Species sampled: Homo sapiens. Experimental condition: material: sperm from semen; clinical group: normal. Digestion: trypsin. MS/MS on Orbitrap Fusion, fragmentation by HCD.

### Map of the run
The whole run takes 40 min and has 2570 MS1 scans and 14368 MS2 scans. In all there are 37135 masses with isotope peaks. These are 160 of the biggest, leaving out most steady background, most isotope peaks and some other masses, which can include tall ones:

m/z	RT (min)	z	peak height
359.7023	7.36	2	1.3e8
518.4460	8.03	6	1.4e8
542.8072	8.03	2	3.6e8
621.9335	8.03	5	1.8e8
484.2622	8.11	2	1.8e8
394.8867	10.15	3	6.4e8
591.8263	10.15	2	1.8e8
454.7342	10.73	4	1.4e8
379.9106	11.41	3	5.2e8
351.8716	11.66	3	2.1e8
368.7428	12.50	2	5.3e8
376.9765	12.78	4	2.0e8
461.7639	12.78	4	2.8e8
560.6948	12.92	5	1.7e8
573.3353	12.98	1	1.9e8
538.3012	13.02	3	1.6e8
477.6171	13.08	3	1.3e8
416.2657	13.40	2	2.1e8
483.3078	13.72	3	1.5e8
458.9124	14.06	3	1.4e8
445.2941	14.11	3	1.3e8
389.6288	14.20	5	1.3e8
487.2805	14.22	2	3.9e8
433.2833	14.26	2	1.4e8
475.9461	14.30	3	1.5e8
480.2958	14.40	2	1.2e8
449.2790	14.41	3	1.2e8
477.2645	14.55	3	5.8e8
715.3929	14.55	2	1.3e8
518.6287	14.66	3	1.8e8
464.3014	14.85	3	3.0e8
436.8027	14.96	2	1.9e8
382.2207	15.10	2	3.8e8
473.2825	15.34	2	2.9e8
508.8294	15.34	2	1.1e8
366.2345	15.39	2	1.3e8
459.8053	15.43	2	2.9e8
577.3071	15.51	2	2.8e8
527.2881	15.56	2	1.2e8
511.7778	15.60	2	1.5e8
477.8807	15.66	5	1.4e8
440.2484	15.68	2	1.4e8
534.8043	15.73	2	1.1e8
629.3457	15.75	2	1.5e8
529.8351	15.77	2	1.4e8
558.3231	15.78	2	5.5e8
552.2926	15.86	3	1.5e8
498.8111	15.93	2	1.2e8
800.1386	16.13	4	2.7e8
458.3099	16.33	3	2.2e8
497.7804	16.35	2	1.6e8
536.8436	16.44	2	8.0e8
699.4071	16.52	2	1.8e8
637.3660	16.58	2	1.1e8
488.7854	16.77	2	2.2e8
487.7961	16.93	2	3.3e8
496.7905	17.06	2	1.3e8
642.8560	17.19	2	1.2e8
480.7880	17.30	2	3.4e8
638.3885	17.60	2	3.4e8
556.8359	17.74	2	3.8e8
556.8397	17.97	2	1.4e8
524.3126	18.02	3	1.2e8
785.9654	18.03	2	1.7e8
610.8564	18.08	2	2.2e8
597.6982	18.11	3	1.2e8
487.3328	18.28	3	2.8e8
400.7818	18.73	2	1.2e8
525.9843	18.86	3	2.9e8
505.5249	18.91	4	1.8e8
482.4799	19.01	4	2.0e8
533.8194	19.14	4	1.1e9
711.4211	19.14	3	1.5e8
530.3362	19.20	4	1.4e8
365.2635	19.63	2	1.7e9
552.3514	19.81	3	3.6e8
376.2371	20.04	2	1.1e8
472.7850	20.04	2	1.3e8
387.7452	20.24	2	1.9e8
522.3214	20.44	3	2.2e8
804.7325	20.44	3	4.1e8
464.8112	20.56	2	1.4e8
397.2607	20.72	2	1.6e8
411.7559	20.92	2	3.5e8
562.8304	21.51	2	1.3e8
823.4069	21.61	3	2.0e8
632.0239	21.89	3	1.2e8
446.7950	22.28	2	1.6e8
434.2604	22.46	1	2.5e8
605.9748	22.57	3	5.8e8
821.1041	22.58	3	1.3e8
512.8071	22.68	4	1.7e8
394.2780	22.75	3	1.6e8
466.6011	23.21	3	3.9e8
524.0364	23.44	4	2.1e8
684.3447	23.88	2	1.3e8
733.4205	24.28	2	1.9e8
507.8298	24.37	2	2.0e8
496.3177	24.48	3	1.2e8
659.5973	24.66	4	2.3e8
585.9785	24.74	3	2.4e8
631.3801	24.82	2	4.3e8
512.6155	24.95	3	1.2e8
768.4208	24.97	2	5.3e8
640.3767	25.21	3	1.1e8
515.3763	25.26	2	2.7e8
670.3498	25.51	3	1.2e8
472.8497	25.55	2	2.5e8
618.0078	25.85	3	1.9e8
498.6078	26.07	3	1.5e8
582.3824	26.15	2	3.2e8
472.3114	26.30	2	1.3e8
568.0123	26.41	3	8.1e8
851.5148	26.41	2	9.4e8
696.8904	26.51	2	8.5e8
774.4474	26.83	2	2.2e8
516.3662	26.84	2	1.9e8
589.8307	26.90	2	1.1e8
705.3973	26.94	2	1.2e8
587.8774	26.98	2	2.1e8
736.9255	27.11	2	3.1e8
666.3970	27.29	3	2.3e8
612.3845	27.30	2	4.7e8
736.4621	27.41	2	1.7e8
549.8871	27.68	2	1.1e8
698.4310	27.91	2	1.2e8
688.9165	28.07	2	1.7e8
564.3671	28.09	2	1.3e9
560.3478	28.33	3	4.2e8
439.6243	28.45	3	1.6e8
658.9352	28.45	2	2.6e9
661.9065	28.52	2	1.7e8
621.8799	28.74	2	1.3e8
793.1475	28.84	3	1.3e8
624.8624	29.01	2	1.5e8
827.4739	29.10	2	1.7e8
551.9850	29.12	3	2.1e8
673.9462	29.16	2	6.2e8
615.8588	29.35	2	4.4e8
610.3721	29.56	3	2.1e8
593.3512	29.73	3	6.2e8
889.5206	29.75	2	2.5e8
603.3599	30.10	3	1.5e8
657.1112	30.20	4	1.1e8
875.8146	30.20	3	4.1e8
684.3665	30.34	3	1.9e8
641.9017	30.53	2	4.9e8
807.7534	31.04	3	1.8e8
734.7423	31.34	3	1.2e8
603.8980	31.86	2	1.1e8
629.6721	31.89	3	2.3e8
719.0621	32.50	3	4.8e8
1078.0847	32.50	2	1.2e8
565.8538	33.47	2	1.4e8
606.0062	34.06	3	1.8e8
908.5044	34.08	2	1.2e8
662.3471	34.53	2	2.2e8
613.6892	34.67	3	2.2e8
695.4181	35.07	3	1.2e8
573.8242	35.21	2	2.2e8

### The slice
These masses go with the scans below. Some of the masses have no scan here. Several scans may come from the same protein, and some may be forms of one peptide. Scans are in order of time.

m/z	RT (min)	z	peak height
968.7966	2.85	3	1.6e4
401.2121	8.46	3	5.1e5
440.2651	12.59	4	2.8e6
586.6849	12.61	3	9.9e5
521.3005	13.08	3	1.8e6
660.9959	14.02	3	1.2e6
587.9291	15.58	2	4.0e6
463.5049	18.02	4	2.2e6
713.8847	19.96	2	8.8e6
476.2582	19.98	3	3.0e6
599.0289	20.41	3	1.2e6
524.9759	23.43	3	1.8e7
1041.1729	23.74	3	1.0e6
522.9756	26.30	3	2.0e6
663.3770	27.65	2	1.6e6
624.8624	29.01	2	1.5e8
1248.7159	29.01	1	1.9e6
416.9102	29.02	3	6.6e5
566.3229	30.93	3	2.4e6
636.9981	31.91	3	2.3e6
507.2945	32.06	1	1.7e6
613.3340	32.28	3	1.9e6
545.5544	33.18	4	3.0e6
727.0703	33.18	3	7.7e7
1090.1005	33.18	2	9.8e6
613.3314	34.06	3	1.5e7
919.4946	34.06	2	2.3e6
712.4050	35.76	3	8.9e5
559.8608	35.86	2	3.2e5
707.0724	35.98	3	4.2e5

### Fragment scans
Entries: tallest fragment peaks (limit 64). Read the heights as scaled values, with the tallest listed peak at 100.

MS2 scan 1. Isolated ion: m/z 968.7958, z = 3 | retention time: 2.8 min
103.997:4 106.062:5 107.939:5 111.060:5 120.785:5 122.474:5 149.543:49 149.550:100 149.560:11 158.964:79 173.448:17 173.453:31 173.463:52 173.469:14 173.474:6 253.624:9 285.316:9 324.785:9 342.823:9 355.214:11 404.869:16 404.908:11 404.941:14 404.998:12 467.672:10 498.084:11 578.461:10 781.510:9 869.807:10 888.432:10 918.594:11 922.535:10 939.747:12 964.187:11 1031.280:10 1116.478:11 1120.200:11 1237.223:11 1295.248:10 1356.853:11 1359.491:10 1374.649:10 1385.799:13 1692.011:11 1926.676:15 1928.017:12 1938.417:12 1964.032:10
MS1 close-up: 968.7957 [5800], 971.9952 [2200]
Fragment ions: no ion series assigned
Best hit: unknown

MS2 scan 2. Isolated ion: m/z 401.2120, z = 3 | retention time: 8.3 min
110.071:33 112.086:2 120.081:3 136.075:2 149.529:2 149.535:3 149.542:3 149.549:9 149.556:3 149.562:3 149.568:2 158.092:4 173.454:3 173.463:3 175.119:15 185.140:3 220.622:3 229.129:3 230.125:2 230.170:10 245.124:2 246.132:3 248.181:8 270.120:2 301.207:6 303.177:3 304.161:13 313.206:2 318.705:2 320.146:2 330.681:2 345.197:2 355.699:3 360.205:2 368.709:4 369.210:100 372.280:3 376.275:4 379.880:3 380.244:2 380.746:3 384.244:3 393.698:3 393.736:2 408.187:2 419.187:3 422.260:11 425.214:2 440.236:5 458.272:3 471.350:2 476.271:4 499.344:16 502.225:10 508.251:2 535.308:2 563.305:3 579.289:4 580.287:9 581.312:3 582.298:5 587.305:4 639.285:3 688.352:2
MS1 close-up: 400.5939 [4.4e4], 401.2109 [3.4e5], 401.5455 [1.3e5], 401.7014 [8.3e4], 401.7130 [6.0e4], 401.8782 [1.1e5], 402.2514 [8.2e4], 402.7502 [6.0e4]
Fragment ions: 175.119 [y1 +R], 304.161 [y2 +E], 419.187 [y3 +D], 301.207 [b1 +(+229.16)-A], 499.344 [b3 +VV], 318.705 [b4²⁺ +H], 158.092 [y1-NH3], 502.225 [y4-CH4SO], 639.285 [y5-CH4SO], 372.280 [a2], 471.350 [a3], 379.880 [precursor-CH4SO³⁺], 110.071 [imm. H], 112.086 [imm. R-NH3], 230.170 [tag ion]
Best hit: (+229.16)-AVVHM(+15.99)DER
Reliability: 80%
Not ruled out: something else - 20%

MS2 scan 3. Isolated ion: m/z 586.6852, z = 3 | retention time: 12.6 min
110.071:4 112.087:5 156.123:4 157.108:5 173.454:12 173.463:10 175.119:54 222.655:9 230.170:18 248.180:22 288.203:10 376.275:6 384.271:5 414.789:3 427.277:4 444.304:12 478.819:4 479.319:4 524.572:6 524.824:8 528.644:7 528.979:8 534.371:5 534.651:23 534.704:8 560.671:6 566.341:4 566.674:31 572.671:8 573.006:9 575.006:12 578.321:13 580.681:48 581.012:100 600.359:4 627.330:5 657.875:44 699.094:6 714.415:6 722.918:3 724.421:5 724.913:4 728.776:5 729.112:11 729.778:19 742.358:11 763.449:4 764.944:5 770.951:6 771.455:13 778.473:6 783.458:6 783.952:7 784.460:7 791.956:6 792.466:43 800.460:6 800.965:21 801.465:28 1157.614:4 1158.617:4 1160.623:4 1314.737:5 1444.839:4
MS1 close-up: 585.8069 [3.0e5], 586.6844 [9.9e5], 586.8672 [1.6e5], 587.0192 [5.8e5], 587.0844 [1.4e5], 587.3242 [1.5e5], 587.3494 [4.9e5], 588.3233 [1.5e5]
Fragment ions: 175.119 [y1 +R], 444.304 [y3 +LR], 222.655 [y3²⁺], 414.789 [b3²⁺ +(+229.16)-LK(+229.16)Q], 478.819 [b4²⁺ +Q], 600.359 [b6²⁺ +NE], 1314.737 [b7 +D], 657.875 [b7²⁺], 714.415 [b8²⁺ +L], 792.466 [b9²⁺ +R], 157.108 [y1-H2O], 427.277 [y3-NH3], 783.458 [b9-H2O²⁺], 783.952 [b9-NH3²⁺], 580.681 [precursor-H2O³⁺], 581.012 [precursor-NH3³⁺], 112.087 [imm. R-NH3], 230.170 [tag ion], 479.319 [b4²⁺+i], 784.460 [b9-NH3²⁺+i]
Best hit: (+229.16)-LK(+229.16)QQNEDLRR
Reliability: 99%

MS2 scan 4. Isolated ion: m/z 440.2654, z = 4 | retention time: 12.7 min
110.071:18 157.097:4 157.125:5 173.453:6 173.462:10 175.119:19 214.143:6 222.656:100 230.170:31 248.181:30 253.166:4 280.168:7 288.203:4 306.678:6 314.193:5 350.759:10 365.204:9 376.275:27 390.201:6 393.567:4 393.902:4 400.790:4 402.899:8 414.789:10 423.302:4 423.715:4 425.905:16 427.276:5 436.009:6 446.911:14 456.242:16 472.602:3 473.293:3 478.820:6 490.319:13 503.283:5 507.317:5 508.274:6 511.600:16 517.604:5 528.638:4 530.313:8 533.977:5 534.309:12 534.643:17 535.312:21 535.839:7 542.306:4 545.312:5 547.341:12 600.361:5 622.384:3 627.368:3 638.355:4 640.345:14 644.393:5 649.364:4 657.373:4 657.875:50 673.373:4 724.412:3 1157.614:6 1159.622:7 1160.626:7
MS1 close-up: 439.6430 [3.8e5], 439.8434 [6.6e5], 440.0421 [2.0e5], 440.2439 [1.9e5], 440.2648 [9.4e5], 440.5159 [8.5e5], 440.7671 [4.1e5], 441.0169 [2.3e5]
The same neutral mass as scan 3, in a different charge state and at about the same time. Recurring here: that scan's b3²⁺, b4²⁺, b6²⁺, b7²⁺, y1 and y3²⁺.
Fragment ions: 175.119 [y1 +R], 222.656 [y3²⁺ +LR], 280.168 [y4²⁺ +D], 472.602 [y9³⁺], 350.759 [b2²⁺ +(+229.16)-LK(+229.16)], 414.789 [b3²⁺ +Q], 478.820 [b4²⁺ +Q], 535.839 [b5²⁺ +N], 600.361 [b6²⁺ +E], 657.875 [b7²⁺ +D], 314.193 [y2-NH3], 427.276 [y3-NH3], 214.143 [y3-NH3²⁺], 542.306 [y4-NH3], 649.364 [b7-NH3²⁺], 436.009 [precursor-NH3⁴⁺], 230.170 [tag ion]
Best hit: (+229.16)-LK(+229.16)QQNEDLRR
Reliability: 99%

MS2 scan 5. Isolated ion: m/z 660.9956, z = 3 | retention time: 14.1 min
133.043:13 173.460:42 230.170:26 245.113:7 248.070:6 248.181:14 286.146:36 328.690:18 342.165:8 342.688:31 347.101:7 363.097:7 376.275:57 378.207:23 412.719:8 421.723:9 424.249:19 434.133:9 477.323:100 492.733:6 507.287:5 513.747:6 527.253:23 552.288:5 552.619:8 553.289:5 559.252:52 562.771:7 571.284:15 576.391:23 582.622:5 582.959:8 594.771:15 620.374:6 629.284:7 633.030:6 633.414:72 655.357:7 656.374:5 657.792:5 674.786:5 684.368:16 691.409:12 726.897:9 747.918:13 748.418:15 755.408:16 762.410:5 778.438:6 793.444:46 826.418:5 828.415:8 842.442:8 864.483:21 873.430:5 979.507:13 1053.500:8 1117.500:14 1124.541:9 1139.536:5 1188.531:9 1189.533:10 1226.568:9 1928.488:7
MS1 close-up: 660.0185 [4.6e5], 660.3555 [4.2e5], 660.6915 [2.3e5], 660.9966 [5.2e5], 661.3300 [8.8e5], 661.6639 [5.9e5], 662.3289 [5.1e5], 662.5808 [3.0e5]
Fragment ions: 376.275 [y1 +K(+229.16)], 477.323 [y2 +T], 576.391 [y3 +V], 633.414 [y4 +G], 793.444 [y5 +C(+57.02)], 864.483 [y6 +A], 979.507 [y7 +D], 1139.536 [y8 +C(+57.02)], 1226.568 [y9 +S], 424.249 [b2 +(+229.16)-GH], 571.284 [b3 +M(+15.99)], 286.146 [b3²⁺], 684.368 [b4 +I], 342.688 [b4²⁺], 755.408 [b5 +A], 378.207 [b5²⁺], 842.442 [b6 +S], 421.723 [b6²⁺], 1117.500 [b8 +C(+57.02)D], 559.252 [b8²⁺], 1188.531 [b9 +A], 594.771 [b9²⁺], 674.786 [b10²⁺ +C(+57.02)], 507.287 [b3-CH4SO], 620.374 [b4-CH4SO], 691.409 [b5-CH4SO], 778.438 [b6-CH4SO], 412.719 [b6-H2O²⁺], 492.733 [b7-H2O²⁺], 1053.500 [b8-CH4SO], 1124.541 [b9-CH4SO], 656.374 [a4], 248.070 [internal SC(+57.02)], 347.101 [internal C(+57.02)DA], 363.097 [internal SC(+57.02)D], 434.133 [internal ASC(+57.02)D], 133.043 [imm. C(cam)], 230.170 [tag ion], 1189.533 [b9+i]
Best hit: (+229.16)-GHM(+15.99)IASC(+57.02)DAC(+57.02)GVTK(+229.16)
Reliability: 99%

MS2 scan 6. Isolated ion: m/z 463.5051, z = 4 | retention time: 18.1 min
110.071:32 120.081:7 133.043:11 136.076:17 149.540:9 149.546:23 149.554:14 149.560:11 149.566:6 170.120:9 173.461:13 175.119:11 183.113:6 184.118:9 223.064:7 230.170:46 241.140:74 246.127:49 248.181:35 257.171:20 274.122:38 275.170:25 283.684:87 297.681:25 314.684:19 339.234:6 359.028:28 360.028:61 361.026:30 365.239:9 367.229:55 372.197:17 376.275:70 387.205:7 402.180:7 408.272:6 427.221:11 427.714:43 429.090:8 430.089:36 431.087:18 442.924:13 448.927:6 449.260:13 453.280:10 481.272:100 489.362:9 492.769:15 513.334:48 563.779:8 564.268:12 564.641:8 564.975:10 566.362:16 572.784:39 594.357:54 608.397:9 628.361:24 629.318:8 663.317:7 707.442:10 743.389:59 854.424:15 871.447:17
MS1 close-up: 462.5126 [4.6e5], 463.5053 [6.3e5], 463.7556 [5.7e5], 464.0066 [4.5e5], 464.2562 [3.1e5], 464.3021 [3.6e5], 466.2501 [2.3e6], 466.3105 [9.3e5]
Fragment ions: 376.275 [y1 +K(+229.16)], 513.334 [y2 +H], 257.171 [y2²⁺], 628.361 [y3 +D], 314.684 [y3²⁺], 743.389 [y4 +N(+0.98)], 372.197 [y4²⁺], 871.447 [y5 +Q], 492.769 [y6²⁺ +L], 572.784 [y7²⁺ +C(+57.02)], 367.229 [b1 +(+229.16)-H], 184.118 [b1²⁺], 481.272 [b2 +N], 241.140 [b2²⁺], 594.357 [b3 +I], 297.681 [b3²⁺], 707.442 [b4 +I], 854.424 [y5-NH3], 427.221 [y5-H2O²⁺], 427.714 [y5-NH3²⁺], 563.779 [y7-H2O²⁺], 564.268 [y7-NH3²⁺], 339.234 [a1], 453.280 [a2], 566.362 [a3], 246.127 [internal IC(+57.02)-CO], 274.122 [internal IC(+57.02)], 387.205 [internal IIC(+57.02)], 402.180 [internal C(+57.02)LQ], 110.071 [imm. H], 133.043 [imm. C(cam)], 230.170 [tag ion]
Best hit: (+229.16)-HNIIC(+57.02)LQN(+0.98)DHK(+229.16)
Reliability: 99%

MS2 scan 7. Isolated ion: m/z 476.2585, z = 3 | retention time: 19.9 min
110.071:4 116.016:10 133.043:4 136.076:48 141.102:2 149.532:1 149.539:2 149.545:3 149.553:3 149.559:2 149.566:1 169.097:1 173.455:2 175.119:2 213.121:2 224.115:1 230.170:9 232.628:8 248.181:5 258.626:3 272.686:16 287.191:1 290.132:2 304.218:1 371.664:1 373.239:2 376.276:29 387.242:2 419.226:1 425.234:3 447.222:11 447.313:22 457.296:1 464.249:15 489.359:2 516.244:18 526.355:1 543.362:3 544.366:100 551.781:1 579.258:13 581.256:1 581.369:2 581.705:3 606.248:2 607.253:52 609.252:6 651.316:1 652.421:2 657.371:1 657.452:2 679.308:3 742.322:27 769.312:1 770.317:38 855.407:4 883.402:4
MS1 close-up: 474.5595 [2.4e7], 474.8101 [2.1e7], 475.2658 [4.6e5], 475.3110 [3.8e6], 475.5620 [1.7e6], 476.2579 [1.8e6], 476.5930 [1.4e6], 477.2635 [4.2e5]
Fragment ions: 376.276 [y1 +K(+229.16)], 447.313 [y2 +A], 544.366 [y3 +P], 272.686 [y3²⁺], 657.452 [y4 +I], 287.191 [b1 +(+229.16)-G], 447.222 [b2 +C(+57.02)], 607.253 [b3 +C(+57.02)], 770.317 [b4 +Y], 883.402 [b5 +I], 526.355 [y3-H2O], 419.226 [a2], 579.258 [a3], 742.322 [a4], 855.407 [a5], 141.102 [internal PA-CO], 169.097 [internal PA], 133.043 [imm. C(cam)], 136.076 [imm. Y], 230.170 [tag ion]
Best hit: (+229.16)-GC(+57.02)C(+57.02)YIPAK(+229.16)
Reliability: 99%

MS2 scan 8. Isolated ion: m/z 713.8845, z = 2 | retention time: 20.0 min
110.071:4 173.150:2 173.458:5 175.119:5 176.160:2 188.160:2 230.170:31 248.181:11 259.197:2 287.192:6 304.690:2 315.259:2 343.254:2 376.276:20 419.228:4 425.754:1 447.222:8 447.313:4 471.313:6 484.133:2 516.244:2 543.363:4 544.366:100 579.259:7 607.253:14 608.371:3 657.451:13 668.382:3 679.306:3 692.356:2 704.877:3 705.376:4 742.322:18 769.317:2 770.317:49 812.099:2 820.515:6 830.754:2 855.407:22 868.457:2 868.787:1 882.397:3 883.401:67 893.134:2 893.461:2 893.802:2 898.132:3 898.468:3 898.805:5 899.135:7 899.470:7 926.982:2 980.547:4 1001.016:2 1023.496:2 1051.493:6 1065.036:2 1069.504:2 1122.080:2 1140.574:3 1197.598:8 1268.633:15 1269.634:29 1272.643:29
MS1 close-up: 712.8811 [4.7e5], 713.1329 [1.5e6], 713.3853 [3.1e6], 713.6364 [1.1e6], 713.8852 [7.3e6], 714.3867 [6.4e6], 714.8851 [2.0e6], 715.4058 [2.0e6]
Same neutral mass as scan 7, at another charge and at about the same time. Recurring here: scan 7's b2, b3, b4, b5, y1, y2, y3 and y4.
Fragment ions: 376.276 [y1 +K(+229.16)], 447.313 [y2 +A], 544.366 [y3 +P], 657.451 [y4 +I], 820.515 [y5 +Y], 980.547 [y6 +C(+57.02)], 1140.574 [y7 +C(+57.02)], 287.192 [b1 +(+229.16)-G], 447.222 [b2 +C(+57.02)], 607.253 [b3 +C(+57.02)], 770.317 [b4 +Y], 883.401 [b5 +I], 1051.493 [b7 +PA], 259.197 [a1], 419.228 [a2], 579.259 [a3], 742.322 [a4], 855.407 [a5], 1023.496 [a7], 704.877 [precursor-H2O²⁺], 705.376 [precursor-NH3²⁺], 484.133 [internal C(+57.02)C(+57.02)Y], 230.170 [tag ion]
Best hit: (+229.16)-GC(+57.02)C(+57.02)YIPAK(+229.16)
Reliability: 99%

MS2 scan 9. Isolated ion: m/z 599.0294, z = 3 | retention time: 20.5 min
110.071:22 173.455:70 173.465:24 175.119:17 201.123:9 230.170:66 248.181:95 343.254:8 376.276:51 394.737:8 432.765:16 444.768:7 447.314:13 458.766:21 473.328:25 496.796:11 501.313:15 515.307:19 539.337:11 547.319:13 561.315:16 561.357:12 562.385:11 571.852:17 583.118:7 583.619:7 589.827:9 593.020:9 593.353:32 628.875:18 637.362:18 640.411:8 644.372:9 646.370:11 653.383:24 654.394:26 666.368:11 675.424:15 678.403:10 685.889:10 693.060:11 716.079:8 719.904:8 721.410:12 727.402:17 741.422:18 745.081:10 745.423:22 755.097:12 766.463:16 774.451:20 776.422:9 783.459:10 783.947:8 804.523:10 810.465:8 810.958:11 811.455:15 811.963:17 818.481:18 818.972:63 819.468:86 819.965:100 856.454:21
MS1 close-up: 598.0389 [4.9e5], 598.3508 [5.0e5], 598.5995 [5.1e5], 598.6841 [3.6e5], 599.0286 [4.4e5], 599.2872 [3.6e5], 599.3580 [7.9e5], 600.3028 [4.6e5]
Fragment ions: no ion series assigned
Best hit: unassigned

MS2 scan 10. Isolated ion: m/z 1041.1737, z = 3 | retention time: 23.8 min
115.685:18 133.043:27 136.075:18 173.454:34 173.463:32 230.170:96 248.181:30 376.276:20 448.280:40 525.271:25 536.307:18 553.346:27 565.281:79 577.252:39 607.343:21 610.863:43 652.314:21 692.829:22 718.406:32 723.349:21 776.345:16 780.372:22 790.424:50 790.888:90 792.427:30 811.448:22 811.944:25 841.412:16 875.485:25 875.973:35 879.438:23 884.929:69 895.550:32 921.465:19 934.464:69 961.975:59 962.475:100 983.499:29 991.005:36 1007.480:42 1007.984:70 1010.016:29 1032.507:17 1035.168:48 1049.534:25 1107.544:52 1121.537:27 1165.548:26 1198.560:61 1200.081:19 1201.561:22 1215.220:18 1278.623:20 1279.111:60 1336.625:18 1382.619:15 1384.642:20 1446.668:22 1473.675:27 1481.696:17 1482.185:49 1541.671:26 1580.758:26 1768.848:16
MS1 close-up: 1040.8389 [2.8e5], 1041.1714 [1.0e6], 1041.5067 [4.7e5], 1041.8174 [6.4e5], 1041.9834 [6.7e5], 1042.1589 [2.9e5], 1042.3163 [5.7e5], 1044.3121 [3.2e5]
Fragment ions: 376.276 [y1 +K(+229.16)], 536.307 [y2 +C(+57.02)], 607.343 [y3 +A], 792.427 [y5 +AN], 921.465 [y6 +E], 1107.544 [y7 +W], 790.424 [y9²⁺ +K(+229.16)D], 961.975 [y13²⁺], 1121.537 [y16²⁺ +GFD], 1278.623 [y20²⁺], 565.281 [b3 +(+229.16)-GYD], 652.314 [b4 +S], 723.349 [b5 +A], 780.372 [b6 +G], 879.438 [b7 +V], 1198.560 [b10 +GFD], 1541.671 [b14], 1007.480 [b16²⁺ +K(+229.16)D], 1035.168 [precursor-NH3³⁺], 133.043 [imm. C(cam)], 136.075 [imm. Y], 230.170 [tag ion], 962.475 [y13²⁺+i], 1007.984 [b16²⁺+i]
Best hit: (+229.16)-GYDSAGVGFDGGNDK(+229.16)DWEANAC(+57.02)K(+229.16) isolated at M+1
Reliability: 90%

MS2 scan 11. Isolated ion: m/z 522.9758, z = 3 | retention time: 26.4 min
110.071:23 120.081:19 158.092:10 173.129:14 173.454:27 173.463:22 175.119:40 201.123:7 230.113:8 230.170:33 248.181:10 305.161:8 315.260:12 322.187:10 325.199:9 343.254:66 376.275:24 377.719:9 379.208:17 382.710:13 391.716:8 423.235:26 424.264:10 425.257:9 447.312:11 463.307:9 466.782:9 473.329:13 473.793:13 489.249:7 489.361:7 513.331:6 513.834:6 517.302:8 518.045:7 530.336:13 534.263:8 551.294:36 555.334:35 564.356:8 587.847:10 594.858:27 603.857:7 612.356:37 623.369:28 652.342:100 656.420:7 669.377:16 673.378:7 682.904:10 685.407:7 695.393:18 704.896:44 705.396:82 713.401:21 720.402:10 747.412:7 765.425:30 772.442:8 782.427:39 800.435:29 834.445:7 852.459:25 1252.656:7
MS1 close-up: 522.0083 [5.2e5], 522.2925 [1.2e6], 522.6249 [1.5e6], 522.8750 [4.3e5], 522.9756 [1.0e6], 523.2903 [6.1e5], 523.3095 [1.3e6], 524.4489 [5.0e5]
Fragment ions: 175.119 [y1 +R], 322.187 [y2 +F], 379.208 [y3 +G], 720.402 [y6 +VLE], 603.857 [y8²⁺ +K(+229.16)E], 424.264 [b3²⁺ +(+229.16)-MK(+229.16)E], 473.793 [b4²⁺ +V], 530.336 [b5²⁺ +L], 594.858 [b6²⁺ +E], 623.369 [b7²⁺ +G], 158.092 [y1-NH3], 305.161 [y2-NH3], 517.302 [precursor-NH3³⁺], 120.081 [imm. F], 230.170 [tag ion]
Best hit: (+229.16)-MK(+229.16)EVLEGFR
Reliability: 99%
Probable co-eluting peptide: (+229.16)-LPDGTSLTQTFR (3+), giving 423.235 [y3], 551.294 [y4], 555.334 [b3], 612.356 [b4], 652.342 [y5], 713.401 [b5], 765.425 [y6], 800.435 [b6], 852.459 [y7]

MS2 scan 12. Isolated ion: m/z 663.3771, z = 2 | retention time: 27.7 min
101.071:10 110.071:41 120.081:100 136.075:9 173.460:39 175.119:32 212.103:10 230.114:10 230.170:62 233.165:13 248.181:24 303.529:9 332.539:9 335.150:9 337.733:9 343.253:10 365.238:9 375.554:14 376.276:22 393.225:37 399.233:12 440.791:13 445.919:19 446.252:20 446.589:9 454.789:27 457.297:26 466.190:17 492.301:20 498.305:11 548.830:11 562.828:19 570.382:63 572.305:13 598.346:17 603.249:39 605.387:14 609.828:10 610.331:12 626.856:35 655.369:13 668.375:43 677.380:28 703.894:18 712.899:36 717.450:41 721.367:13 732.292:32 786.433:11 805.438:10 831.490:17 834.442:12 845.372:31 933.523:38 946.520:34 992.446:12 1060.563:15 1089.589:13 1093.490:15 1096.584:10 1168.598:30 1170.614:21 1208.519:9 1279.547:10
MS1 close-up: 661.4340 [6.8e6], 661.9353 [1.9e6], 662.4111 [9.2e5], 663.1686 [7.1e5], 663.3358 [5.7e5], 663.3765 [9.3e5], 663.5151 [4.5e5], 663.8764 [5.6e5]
Fragment ions: 175.119 [y1 +R], 393.225 [y3 +AF], 721.367 [y7], 834.442 [y8 +I], 492.301 [b2 +(+229.16)-YV], 605.387 [b3 +I], 933.523 [b7], 365.238 [a1], 120.081 [imm. F], 136.075 [imm. Y], 230.170 [tag ion]
Best hit: (+229.16)-YVIGVGDAFR
Reliability: 90%

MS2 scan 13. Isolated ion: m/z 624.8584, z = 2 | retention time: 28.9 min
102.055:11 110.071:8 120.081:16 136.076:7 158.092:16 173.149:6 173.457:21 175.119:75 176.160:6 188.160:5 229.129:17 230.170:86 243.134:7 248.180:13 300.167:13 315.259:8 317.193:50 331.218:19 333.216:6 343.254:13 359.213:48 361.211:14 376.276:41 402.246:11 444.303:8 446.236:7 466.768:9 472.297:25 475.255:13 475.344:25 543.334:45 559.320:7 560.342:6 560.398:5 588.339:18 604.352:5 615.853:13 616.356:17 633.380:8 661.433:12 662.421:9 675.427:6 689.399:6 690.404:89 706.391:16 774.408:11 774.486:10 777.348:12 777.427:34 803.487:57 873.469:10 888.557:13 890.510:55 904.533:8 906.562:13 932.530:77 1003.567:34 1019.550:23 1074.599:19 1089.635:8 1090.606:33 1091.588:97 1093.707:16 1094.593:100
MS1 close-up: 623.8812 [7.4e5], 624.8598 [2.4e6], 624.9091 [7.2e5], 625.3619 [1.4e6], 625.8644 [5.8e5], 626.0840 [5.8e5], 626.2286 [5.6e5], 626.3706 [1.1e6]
Fragment ions: 175.119 [y1 +R], 317.193 [y3 +AA], 446.236 [y4 +E], 559.320 [y5 +L], 706.391 [y6 +F], 777.427 [y7 +A], 890.510 [y8 +L], 359.213 [b1 +(+229.16)-E], 472.297 [b2 +L], 543.334 [b3 +A], 690.404 [b4 +F], 803.487 [b5 +L], 932.530 [b6 +E], 1003.567 [b7 +A], 1074.599 [b8 +A], 158.092 [y1-NH3], 229.129 [y2-NH3], 300.167 [y3-NH3], 331.218 [a1], 444.303 [a2], 904.533 [a6], 615.853 [precursor-H2O²⁺], 243.134 [internal LE], 102.055 [imm. E], 120.081 [imm. F], 230.170 [tag ion], 616.356 [precursor-H2O²⁺+i]
Best hit: (+229.16)-ELAFLEAAR
Reliability: 90%

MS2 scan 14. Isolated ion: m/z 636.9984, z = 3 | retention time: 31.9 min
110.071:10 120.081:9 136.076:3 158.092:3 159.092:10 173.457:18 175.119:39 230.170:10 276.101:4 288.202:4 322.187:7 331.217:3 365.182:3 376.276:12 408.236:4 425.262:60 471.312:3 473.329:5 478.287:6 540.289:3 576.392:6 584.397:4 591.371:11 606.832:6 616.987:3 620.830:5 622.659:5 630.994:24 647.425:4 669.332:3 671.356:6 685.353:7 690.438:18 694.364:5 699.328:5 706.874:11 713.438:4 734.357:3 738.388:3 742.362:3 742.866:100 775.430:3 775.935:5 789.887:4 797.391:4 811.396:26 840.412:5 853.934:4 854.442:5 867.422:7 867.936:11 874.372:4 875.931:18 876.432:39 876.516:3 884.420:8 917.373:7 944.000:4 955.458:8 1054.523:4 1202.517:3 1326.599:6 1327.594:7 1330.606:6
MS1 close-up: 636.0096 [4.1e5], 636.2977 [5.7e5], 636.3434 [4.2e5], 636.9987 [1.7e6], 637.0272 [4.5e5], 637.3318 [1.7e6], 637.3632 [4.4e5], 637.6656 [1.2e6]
Fragment ions: 175.119 [y1 +R], 288.202 [y2 +L], 425.262 [y3 +H], 540.289 [y4 +D], 669.332 [y5 +E], 789.887 [y12²⁺], 331.217 [b1 +(+229.16)-T], 478.287 [b2 +F], 591.371 [b3 +L], 690.438 [b4 +V], 876.516 [b5 +W], 811.396 [b11²⁺], 867.936 [b12²⁺ +L], 158.092 [y1-NH3], 408.236 [y3-NH3], 917.373 [y7-NH3], 1202.517 [y9-NH3], 630.994 [precursor-H2O³⁺], 110.071 [imm. H], 120.081 [imm. F], 159.092 [imm. W], 230.170 [tag ion]
Best hit: (+229.16)-TFLVWVNEEDHLR, carrying a sodium ion in place of a proton (+21.982 Da) at an undetermined site
Reliability: 90%

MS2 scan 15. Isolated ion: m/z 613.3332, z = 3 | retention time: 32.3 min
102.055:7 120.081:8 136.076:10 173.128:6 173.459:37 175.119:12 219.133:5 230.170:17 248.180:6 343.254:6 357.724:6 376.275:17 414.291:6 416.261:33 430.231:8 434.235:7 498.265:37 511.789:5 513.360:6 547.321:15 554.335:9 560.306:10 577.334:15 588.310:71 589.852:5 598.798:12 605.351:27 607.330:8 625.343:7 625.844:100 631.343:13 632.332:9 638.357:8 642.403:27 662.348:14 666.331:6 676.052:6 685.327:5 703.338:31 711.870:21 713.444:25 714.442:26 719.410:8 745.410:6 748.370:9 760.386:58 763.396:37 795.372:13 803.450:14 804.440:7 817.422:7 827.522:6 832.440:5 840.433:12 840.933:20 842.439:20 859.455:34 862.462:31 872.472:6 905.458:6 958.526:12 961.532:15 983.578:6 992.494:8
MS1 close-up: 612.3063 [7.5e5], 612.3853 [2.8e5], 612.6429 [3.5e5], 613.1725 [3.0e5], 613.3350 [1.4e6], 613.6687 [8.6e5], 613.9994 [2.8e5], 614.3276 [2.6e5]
Fragment ions: 175.119 [y1 +R], 416.261 [y4 +LAG], 588.310 [y6 +GD], 598.798 [y12²⁺], 748.370 [y15²⁺ +AVE], 343.254 [b1 +(+229.16)-L], 414.291 [b2 +A], 513.360 [b3 +V], 642.403 [b4 +E], 713.444 [b5 +A], 607.330 [precursor-H2O³⁺], 102.055 [imm. E], 230.170 [tag ion]
Best hit: (+229.16)-LAVEALSSLDGDLAGR with a sodium ion in place of a proton (+21.982 Da); the site is not settled
Reliability: 90%

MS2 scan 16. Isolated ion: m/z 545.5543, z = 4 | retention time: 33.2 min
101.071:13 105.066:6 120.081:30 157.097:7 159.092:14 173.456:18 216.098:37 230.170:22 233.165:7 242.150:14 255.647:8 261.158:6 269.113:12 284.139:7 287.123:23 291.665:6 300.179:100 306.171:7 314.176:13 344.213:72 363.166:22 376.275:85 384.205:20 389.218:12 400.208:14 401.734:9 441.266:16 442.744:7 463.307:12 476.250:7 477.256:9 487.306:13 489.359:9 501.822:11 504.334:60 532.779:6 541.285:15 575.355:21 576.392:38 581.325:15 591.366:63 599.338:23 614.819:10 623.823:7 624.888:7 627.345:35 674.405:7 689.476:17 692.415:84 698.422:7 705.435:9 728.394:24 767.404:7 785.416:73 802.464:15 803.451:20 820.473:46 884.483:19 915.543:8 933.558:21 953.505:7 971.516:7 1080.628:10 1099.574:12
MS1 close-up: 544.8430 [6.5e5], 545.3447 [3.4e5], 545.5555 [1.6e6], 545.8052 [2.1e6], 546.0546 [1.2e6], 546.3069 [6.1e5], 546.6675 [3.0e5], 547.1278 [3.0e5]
Fragment ions: 376.275 [y1 +K(+229.16)], 504.334 [y2 +Q], 591.366 [y3 +S], 692.415 [y4 +T], 820.473 [y5 +Q], 933.558 [y6 +L], 1080.628 [y7 +F], 344.213 [b1 +(+229.16)-N], 441.266 [b2 +P], 627.345 [b3 +W], 728.394 [b4 +T], 785.416 [b5 +G], 884.483 [b6 +V], 971.516 [b7 +S], 1099.574 [b8 +Q], 487.306 [y2-NH3], 674.405 [y4-H2O], 802.464 [y5-H2O], 803.451 [y5-NH3], 401.734 [y5-H2O²⁺], 915.543 [y6-H2O], 767.404 [b5-H2O], 953.505 [b7-H2O], 157.097 [internal GV], 216.098 [internal SQ], 233.165 [internal FL-CO], 242.150 [internal LQ], 261.158 [internal FL], 284.139 [internal PW], 363.166 [internal SQF], 389.218 [internal QFL], 476.250 [internal SQFL], 101.071 [imm. Q], 120.081 [imm. F], 159.092 [imm. W], 230.170 [tag ion]
Best hit: (+229.16)-NPWTGVSQFLQTSQK(+229.16)
Reliability: 99%

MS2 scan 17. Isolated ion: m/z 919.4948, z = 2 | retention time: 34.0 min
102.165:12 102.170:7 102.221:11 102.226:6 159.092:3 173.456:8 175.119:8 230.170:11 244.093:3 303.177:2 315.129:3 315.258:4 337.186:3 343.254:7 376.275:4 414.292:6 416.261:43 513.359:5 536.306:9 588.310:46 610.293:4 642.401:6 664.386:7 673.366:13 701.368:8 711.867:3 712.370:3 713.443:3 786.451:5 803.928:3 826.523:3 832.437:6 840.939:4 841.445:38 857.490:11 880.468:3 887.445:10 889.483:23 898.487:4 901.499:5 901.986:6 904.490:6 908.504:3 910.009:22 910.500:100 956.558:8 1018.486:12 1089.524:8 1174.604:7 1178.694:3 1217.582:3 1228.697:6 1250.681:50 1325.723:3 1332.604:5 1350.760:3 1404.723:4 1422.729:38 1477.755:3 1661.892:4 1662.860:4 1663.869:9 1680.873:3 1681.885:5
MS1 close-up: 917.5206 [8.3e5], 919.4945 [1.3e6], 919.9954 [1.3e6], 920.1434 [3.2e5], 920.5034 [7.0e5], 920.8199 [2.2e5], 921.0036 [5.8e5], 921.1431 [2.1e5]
Same neutral mass as scan 15, in a different charge state, but 2 min later. A modification may sit on another residue here, which would move the fragments between the two sites. Recurring here: scan 15's b1, b2, b3, y1, y4 and y6.
Fragment ions: 175.119 [y1 +R], 303.177 [y3 +AG], 416.261 [y4 +L], 588.310 [y6 +GD], 1174.604 [y12], 343.254 [b1 +(+229.16)-L], 414.292 [b2 +A], 513.359 [b3 +V], 664.386 [b4 +E(+21.98)], 1250.681 [b10], 1422.729 [b12 +GD], 1663.869 [b15 +LAG], 1404.723 [b12-H2O], 315.258 [a1], 230.170 [tag ion]
Best hit: (+229.16)-LAVEALSSLDGDLAGR with a sodium ion in place of a proton (+21.982 Da) (unlocalised)
Reliability: 90%

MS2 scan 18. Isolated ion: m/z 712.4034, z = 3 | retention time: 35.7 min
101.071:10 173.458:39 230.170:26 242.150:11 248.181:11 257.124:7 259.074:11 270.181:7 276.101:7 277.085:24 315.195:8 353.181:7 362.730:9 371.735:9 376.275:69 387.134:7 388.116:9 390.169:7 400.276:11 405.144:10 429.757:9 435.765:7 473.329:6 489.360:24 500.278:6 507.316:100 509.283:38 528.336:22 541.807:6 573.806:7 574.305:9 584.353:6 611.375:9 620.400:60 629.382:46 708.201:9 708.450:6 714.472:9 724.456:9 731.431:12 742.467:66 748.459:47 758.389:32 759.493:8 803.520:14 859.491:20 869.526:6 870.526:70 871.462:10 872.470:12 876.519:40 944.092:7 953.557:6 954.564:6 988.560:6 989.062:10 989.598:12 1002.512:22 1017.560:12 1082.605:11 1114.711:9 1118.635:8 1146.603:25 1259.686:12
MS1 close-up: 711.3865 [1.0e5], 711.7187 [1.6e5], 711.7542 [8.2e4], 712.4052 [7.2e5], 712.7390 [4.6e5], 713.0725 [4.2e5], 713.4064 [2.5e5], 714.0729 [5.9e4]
Fragment ions: 376.275 [y1 +K(+229.16)], 507.316 [y2 +M], 620.400 [y3 +I], 748.459 [y4 +Q], 876.519 [y5 +Q], 989.598 [y6 +L], 1118.635 [y7 +E], 400.276 [b2 +(+229.16)-AV], 528.336 [b3 +Q], 629.382 [b4 +T], 742.467 [b5 +L], 870.526 [b6 +Q], 1017.560 [b7 +M(+15.99)], 1146.603 [b8 +E], 1259.686 [b9 +L], 731.431 [y4-NH3], 859.491 [y5-NH3], 611.375 [b4-H2O], 724.456 [b5-H2O], 953.557 [b7-CH4SO], 1082.605 [b8-CH4SO], 714.472 [a5], 242.150 [internal LQ], 257.124 [internal QQ], 259.074 [internal M(+15.99)E-H2O], 276.101 [internal QM(+15.99)], 277.085 [internal M(+15.99)E], 387.134 [internal QM(+15.99)E-H2O], 390.169 [internal M(+15.99)EL], 405.144 [internal QM(+15.99)E], 101.071 [imm. Q], 230.170 [tag ion], 954.564 [b7-CH4SO+i]
Best hit: (+229.16)-AVQTLQM(+15.99)ELQQIMK(+229.16)
Reliability: 99%

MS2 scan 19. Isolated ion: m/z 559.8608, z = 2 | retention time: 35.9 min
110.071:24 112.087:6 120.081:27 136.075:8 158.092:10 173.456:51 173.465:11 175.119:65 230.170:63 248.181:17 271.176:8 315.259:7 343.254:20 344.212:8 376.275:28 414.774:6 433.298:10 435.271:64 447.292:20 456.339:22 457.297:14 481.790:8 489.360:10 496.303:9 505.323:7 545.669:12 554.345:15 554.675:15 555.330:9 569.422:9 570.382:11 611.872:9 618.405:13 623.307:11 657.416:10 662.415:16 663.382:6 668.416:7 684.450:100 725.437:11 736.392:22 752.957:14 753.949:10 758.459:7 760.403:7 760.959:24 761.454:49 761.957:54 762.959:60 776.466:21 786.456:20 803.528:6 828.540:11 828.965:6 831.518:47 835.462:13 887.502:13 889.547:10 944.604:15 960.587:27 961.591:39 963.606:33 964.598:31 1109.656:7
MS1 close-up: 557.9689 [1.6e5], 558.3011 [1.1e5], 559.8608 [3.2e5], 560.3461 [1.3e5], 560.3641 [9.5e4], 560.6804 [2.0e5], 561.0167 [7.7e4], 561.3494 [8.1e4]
Fragment ions: 175.119 [y1 +R], 435.271 [y3 +LF], 663.382 [y5 +LD], 776.466 [y6 +L], 343.254 [b1 +(+229.16)-L], 456.339 [b2 +L], 569.422 [b3 +L], 684.450 [b4 +D], 944.604 [b6 +LF], 158.092 [y1-NH3], 758.459 [y6-H2O], 315.259 [a1], 112.087 [imm. R-NH3], 120.081 [imm. F], 230.170 [tag ion]
Best hit: (+229.16)-LLLDLFR
Reliability: 75%
Not ruled out: (+229.16)-LLLDFLR - 15%
Probable co-eluting peptide: (+229.16)-NLLSETIFK(+229.16)R (3+), giving 457.297 [b2], 570.382 [b3], 657.416 [b4], 786.456 [b5], 887.502 [b6], 1109.656 [y7]

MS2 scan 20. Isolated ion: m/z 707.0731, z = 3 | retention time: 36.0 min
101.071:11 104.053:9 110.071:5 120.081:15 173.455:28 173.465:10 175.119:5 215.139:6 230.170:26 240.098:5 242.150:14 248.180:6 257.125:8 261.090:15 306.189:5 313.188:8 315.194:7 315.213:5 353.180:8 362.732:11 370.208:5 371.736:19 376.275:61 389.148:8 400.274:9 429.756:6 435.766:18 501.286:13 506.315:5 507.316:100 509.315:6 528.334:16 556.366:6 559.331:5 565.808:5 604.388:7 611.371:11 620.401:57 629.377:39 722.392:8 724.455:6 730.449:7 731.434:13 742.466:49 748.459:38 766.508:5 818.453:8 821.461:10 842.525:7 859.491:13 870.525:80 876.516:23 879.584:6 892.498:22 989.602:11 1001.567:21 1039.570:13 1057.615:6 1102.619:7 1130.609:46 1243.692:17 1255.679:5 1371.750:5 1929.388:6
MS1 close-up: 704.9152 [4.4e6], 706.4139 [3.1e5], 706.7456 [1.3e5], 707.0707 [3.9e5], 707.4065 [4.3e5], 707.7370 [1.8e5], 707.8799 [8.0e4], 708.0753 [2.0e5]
Against scan 18, this peptide measures about 15.99 Da lighter. Recurring here: scan 18's b5, b6, y1, y2, y3, y4, y5 and y6. Shifted by that mass: scan 18's b7 to 1001.567, b8 to 1130.609, b9 to 1243.692.
Fragment ions: 376.275 [y1 +K(+229.16)], 507.316 [y2 +M], 620.401 [y3 +I], 748.459 [y4 +Q], 876.516 [y5 +Q], 989.602 [y6 +L], 400.274 [b2 +(+229.16)-AV], 528.334 [b3 +Q], 629.377 [b4 +T], 742.466 [b5 +L], 870.525 [b6 +Q], 1001.567 [b7 +M], 1130.609 [b8 +E], 1243.692 [b9 +L], 1371.750 [b10 +Q], 730.449 [y4-H2O], 731.434 [y4-NH3], 859.491 [y5-NH3], 611.371 [b4-H2O], 724.455 [b5-H2O], 842.525 [a6], 1102.619 [a8], 215.139 [internal TL], 242.150 [internal LQ], 257.125 [internal QQ], 261.090 [internal ME], 370.208 [internal LQQ], 389.148 [internal QME], 101.071 [imm. Q], 104.053 [imm. M], 230.170 [tag ion]
Best hit: (+229.16)-AVQTLQMELQQIMK(+229.16)
Reliability: 99%
Probable co-eluting peptide: (+229.16)-NLVPLLLAPENLVEK(+229.16) (3+), giving 556.366 [b3], 604.388 [y3], 766.508 [b5], 879.584 [b6], 1057.615 [y7]

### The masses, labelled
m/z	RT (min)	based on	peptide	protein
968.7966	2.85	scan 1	unassigned	-
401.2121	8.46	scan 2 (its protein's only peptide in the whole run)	(+229.16)-AVVHM(+15.99)DER (uncertain)	DHX36, if the peptide is right (rests on one peptide)
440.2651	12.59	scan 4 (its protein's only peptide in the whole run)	(+229.16)-LK(+229.16)QQNEDLRR	FUT8 (rests on one peptide)
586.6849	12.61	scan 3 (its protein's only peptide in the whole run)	(+229.16)-LK(+229.16)QQNEDLRR	FUT8 (rests on one peptide)
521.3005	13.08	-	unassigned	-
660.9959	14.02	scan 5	(+229.16)-GHM(+15.99)IASC(+57.02)DAC(+57.02)GVTK(+229.16)	SPAG16
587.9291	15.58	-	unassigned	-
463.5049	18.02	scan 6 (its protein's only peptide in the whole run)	(+229.16)-HNIIC(+57.02)LQN(+0.98)DHK(+229.16)	PSMD9 (rests on one peptide)
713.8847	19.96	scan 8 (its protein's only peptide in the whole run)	(+229.16)-GC(+57.02)C(+57.02)YIPAK(+229.16)	GAA (rests on one peptide)
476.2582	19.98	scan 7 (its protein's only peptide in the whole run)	(+229.16)-GC(+57.02)C(+57.02)YIPAK(+229.16)	GAA (rests on one peptide)
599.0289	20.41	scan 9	unassigned	-
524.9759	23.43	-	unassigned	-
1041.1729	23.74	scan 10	(+229.16)-GYDSAGVGFDGGNDK(+229.16)DWEANAC(+57.02)K(+229.16) isolated at M+1	GFPT1
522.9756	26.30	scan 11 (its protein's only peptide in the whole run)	(+229.16)-MK(+229.16)EVLEGFR	TACC2 (rests on one peptide)
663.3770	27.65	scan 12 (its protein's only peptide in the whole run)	(+229.16)-YVIGVGDAFR	ITGAM (rests on one peptide)
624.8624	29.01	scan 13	(+229.16)-ELAFLEAAR	PCYT2
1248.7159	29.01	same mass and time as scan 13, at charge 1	(+229.16)-ELAFLEAAR	PCYT2
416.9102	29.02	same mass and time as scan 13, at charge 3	(+229.16)-ELAFLEAAR	PCYT2
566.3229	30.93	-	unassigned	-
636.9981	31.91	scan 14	(+229.16)-TFLVWVNEEDHLR with a sodium ion in place of a proton (+21.982 Da) (unlocalised)	CKB
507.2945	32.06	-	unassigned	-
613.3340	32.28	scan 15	(+229.16)-LAVEALSSLDGDLAGR + a sodium ion in place of a proton (+21.982 Da) (site open)	CKB
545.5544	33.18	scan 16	(+229.16)-NPWTGVSQFLQTSQK(+229.16)	PCYT2
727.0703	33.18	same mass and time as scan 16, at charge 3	(+229.16)-NPWTGVSQFLQTSQK(+229.16)	PCYT2
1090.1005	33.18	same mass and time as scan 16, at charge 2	(+229.16)-NPWTGVSQFLQTSQK(+229.16)	PCYT2
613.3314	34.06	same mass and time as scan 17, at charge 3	(+229.16)-LAVEALSSLDGDLAGR, carrying a sodium ion in place of a proton (+21.982 Da) at an undetermined site	CKB
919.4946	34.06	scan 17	(+229.16)-LAVEALSSLDGDLAGR and a sodium ion in place of a proton (+21.982 Da), position not fixed by the fragments	CKB
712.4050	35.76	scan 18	(+229.16)-AVQTLQM(+15.99)ELQQIMK(+229.16)	GFPT1
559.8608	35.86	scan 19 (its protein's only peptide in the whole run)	(+229.16)-LLLDLFR (uncertain)	VIPAS39, if the peptide is right (rests on one peptide)
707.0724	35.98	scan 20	(+229.16)-AVQTLQMELQQIMK(+229.16)	GFPT1

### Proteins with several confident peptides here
- Scans 10, 18 and 20: 2 peptides of Glutamine--fructose-6-phosphate aminotransferase [isomerizing] 1 (GFPT1, Q06210). These scans cover residues 34-56 and 323-336 of its 699 residues.
- Scans 13 and 16: 2 peptides of Ethanolamine-phosphate cytidylyltransferase (PCYT2, Q99447). These scans cover residues 185-199 and 367-375 of its 389 residues.
- Scans 14, 15 and 17: 2 peptides of Creatine kinase B-type (CKB, P12277). These scans cover residues 157-172 and 224-236 of its 381 residues.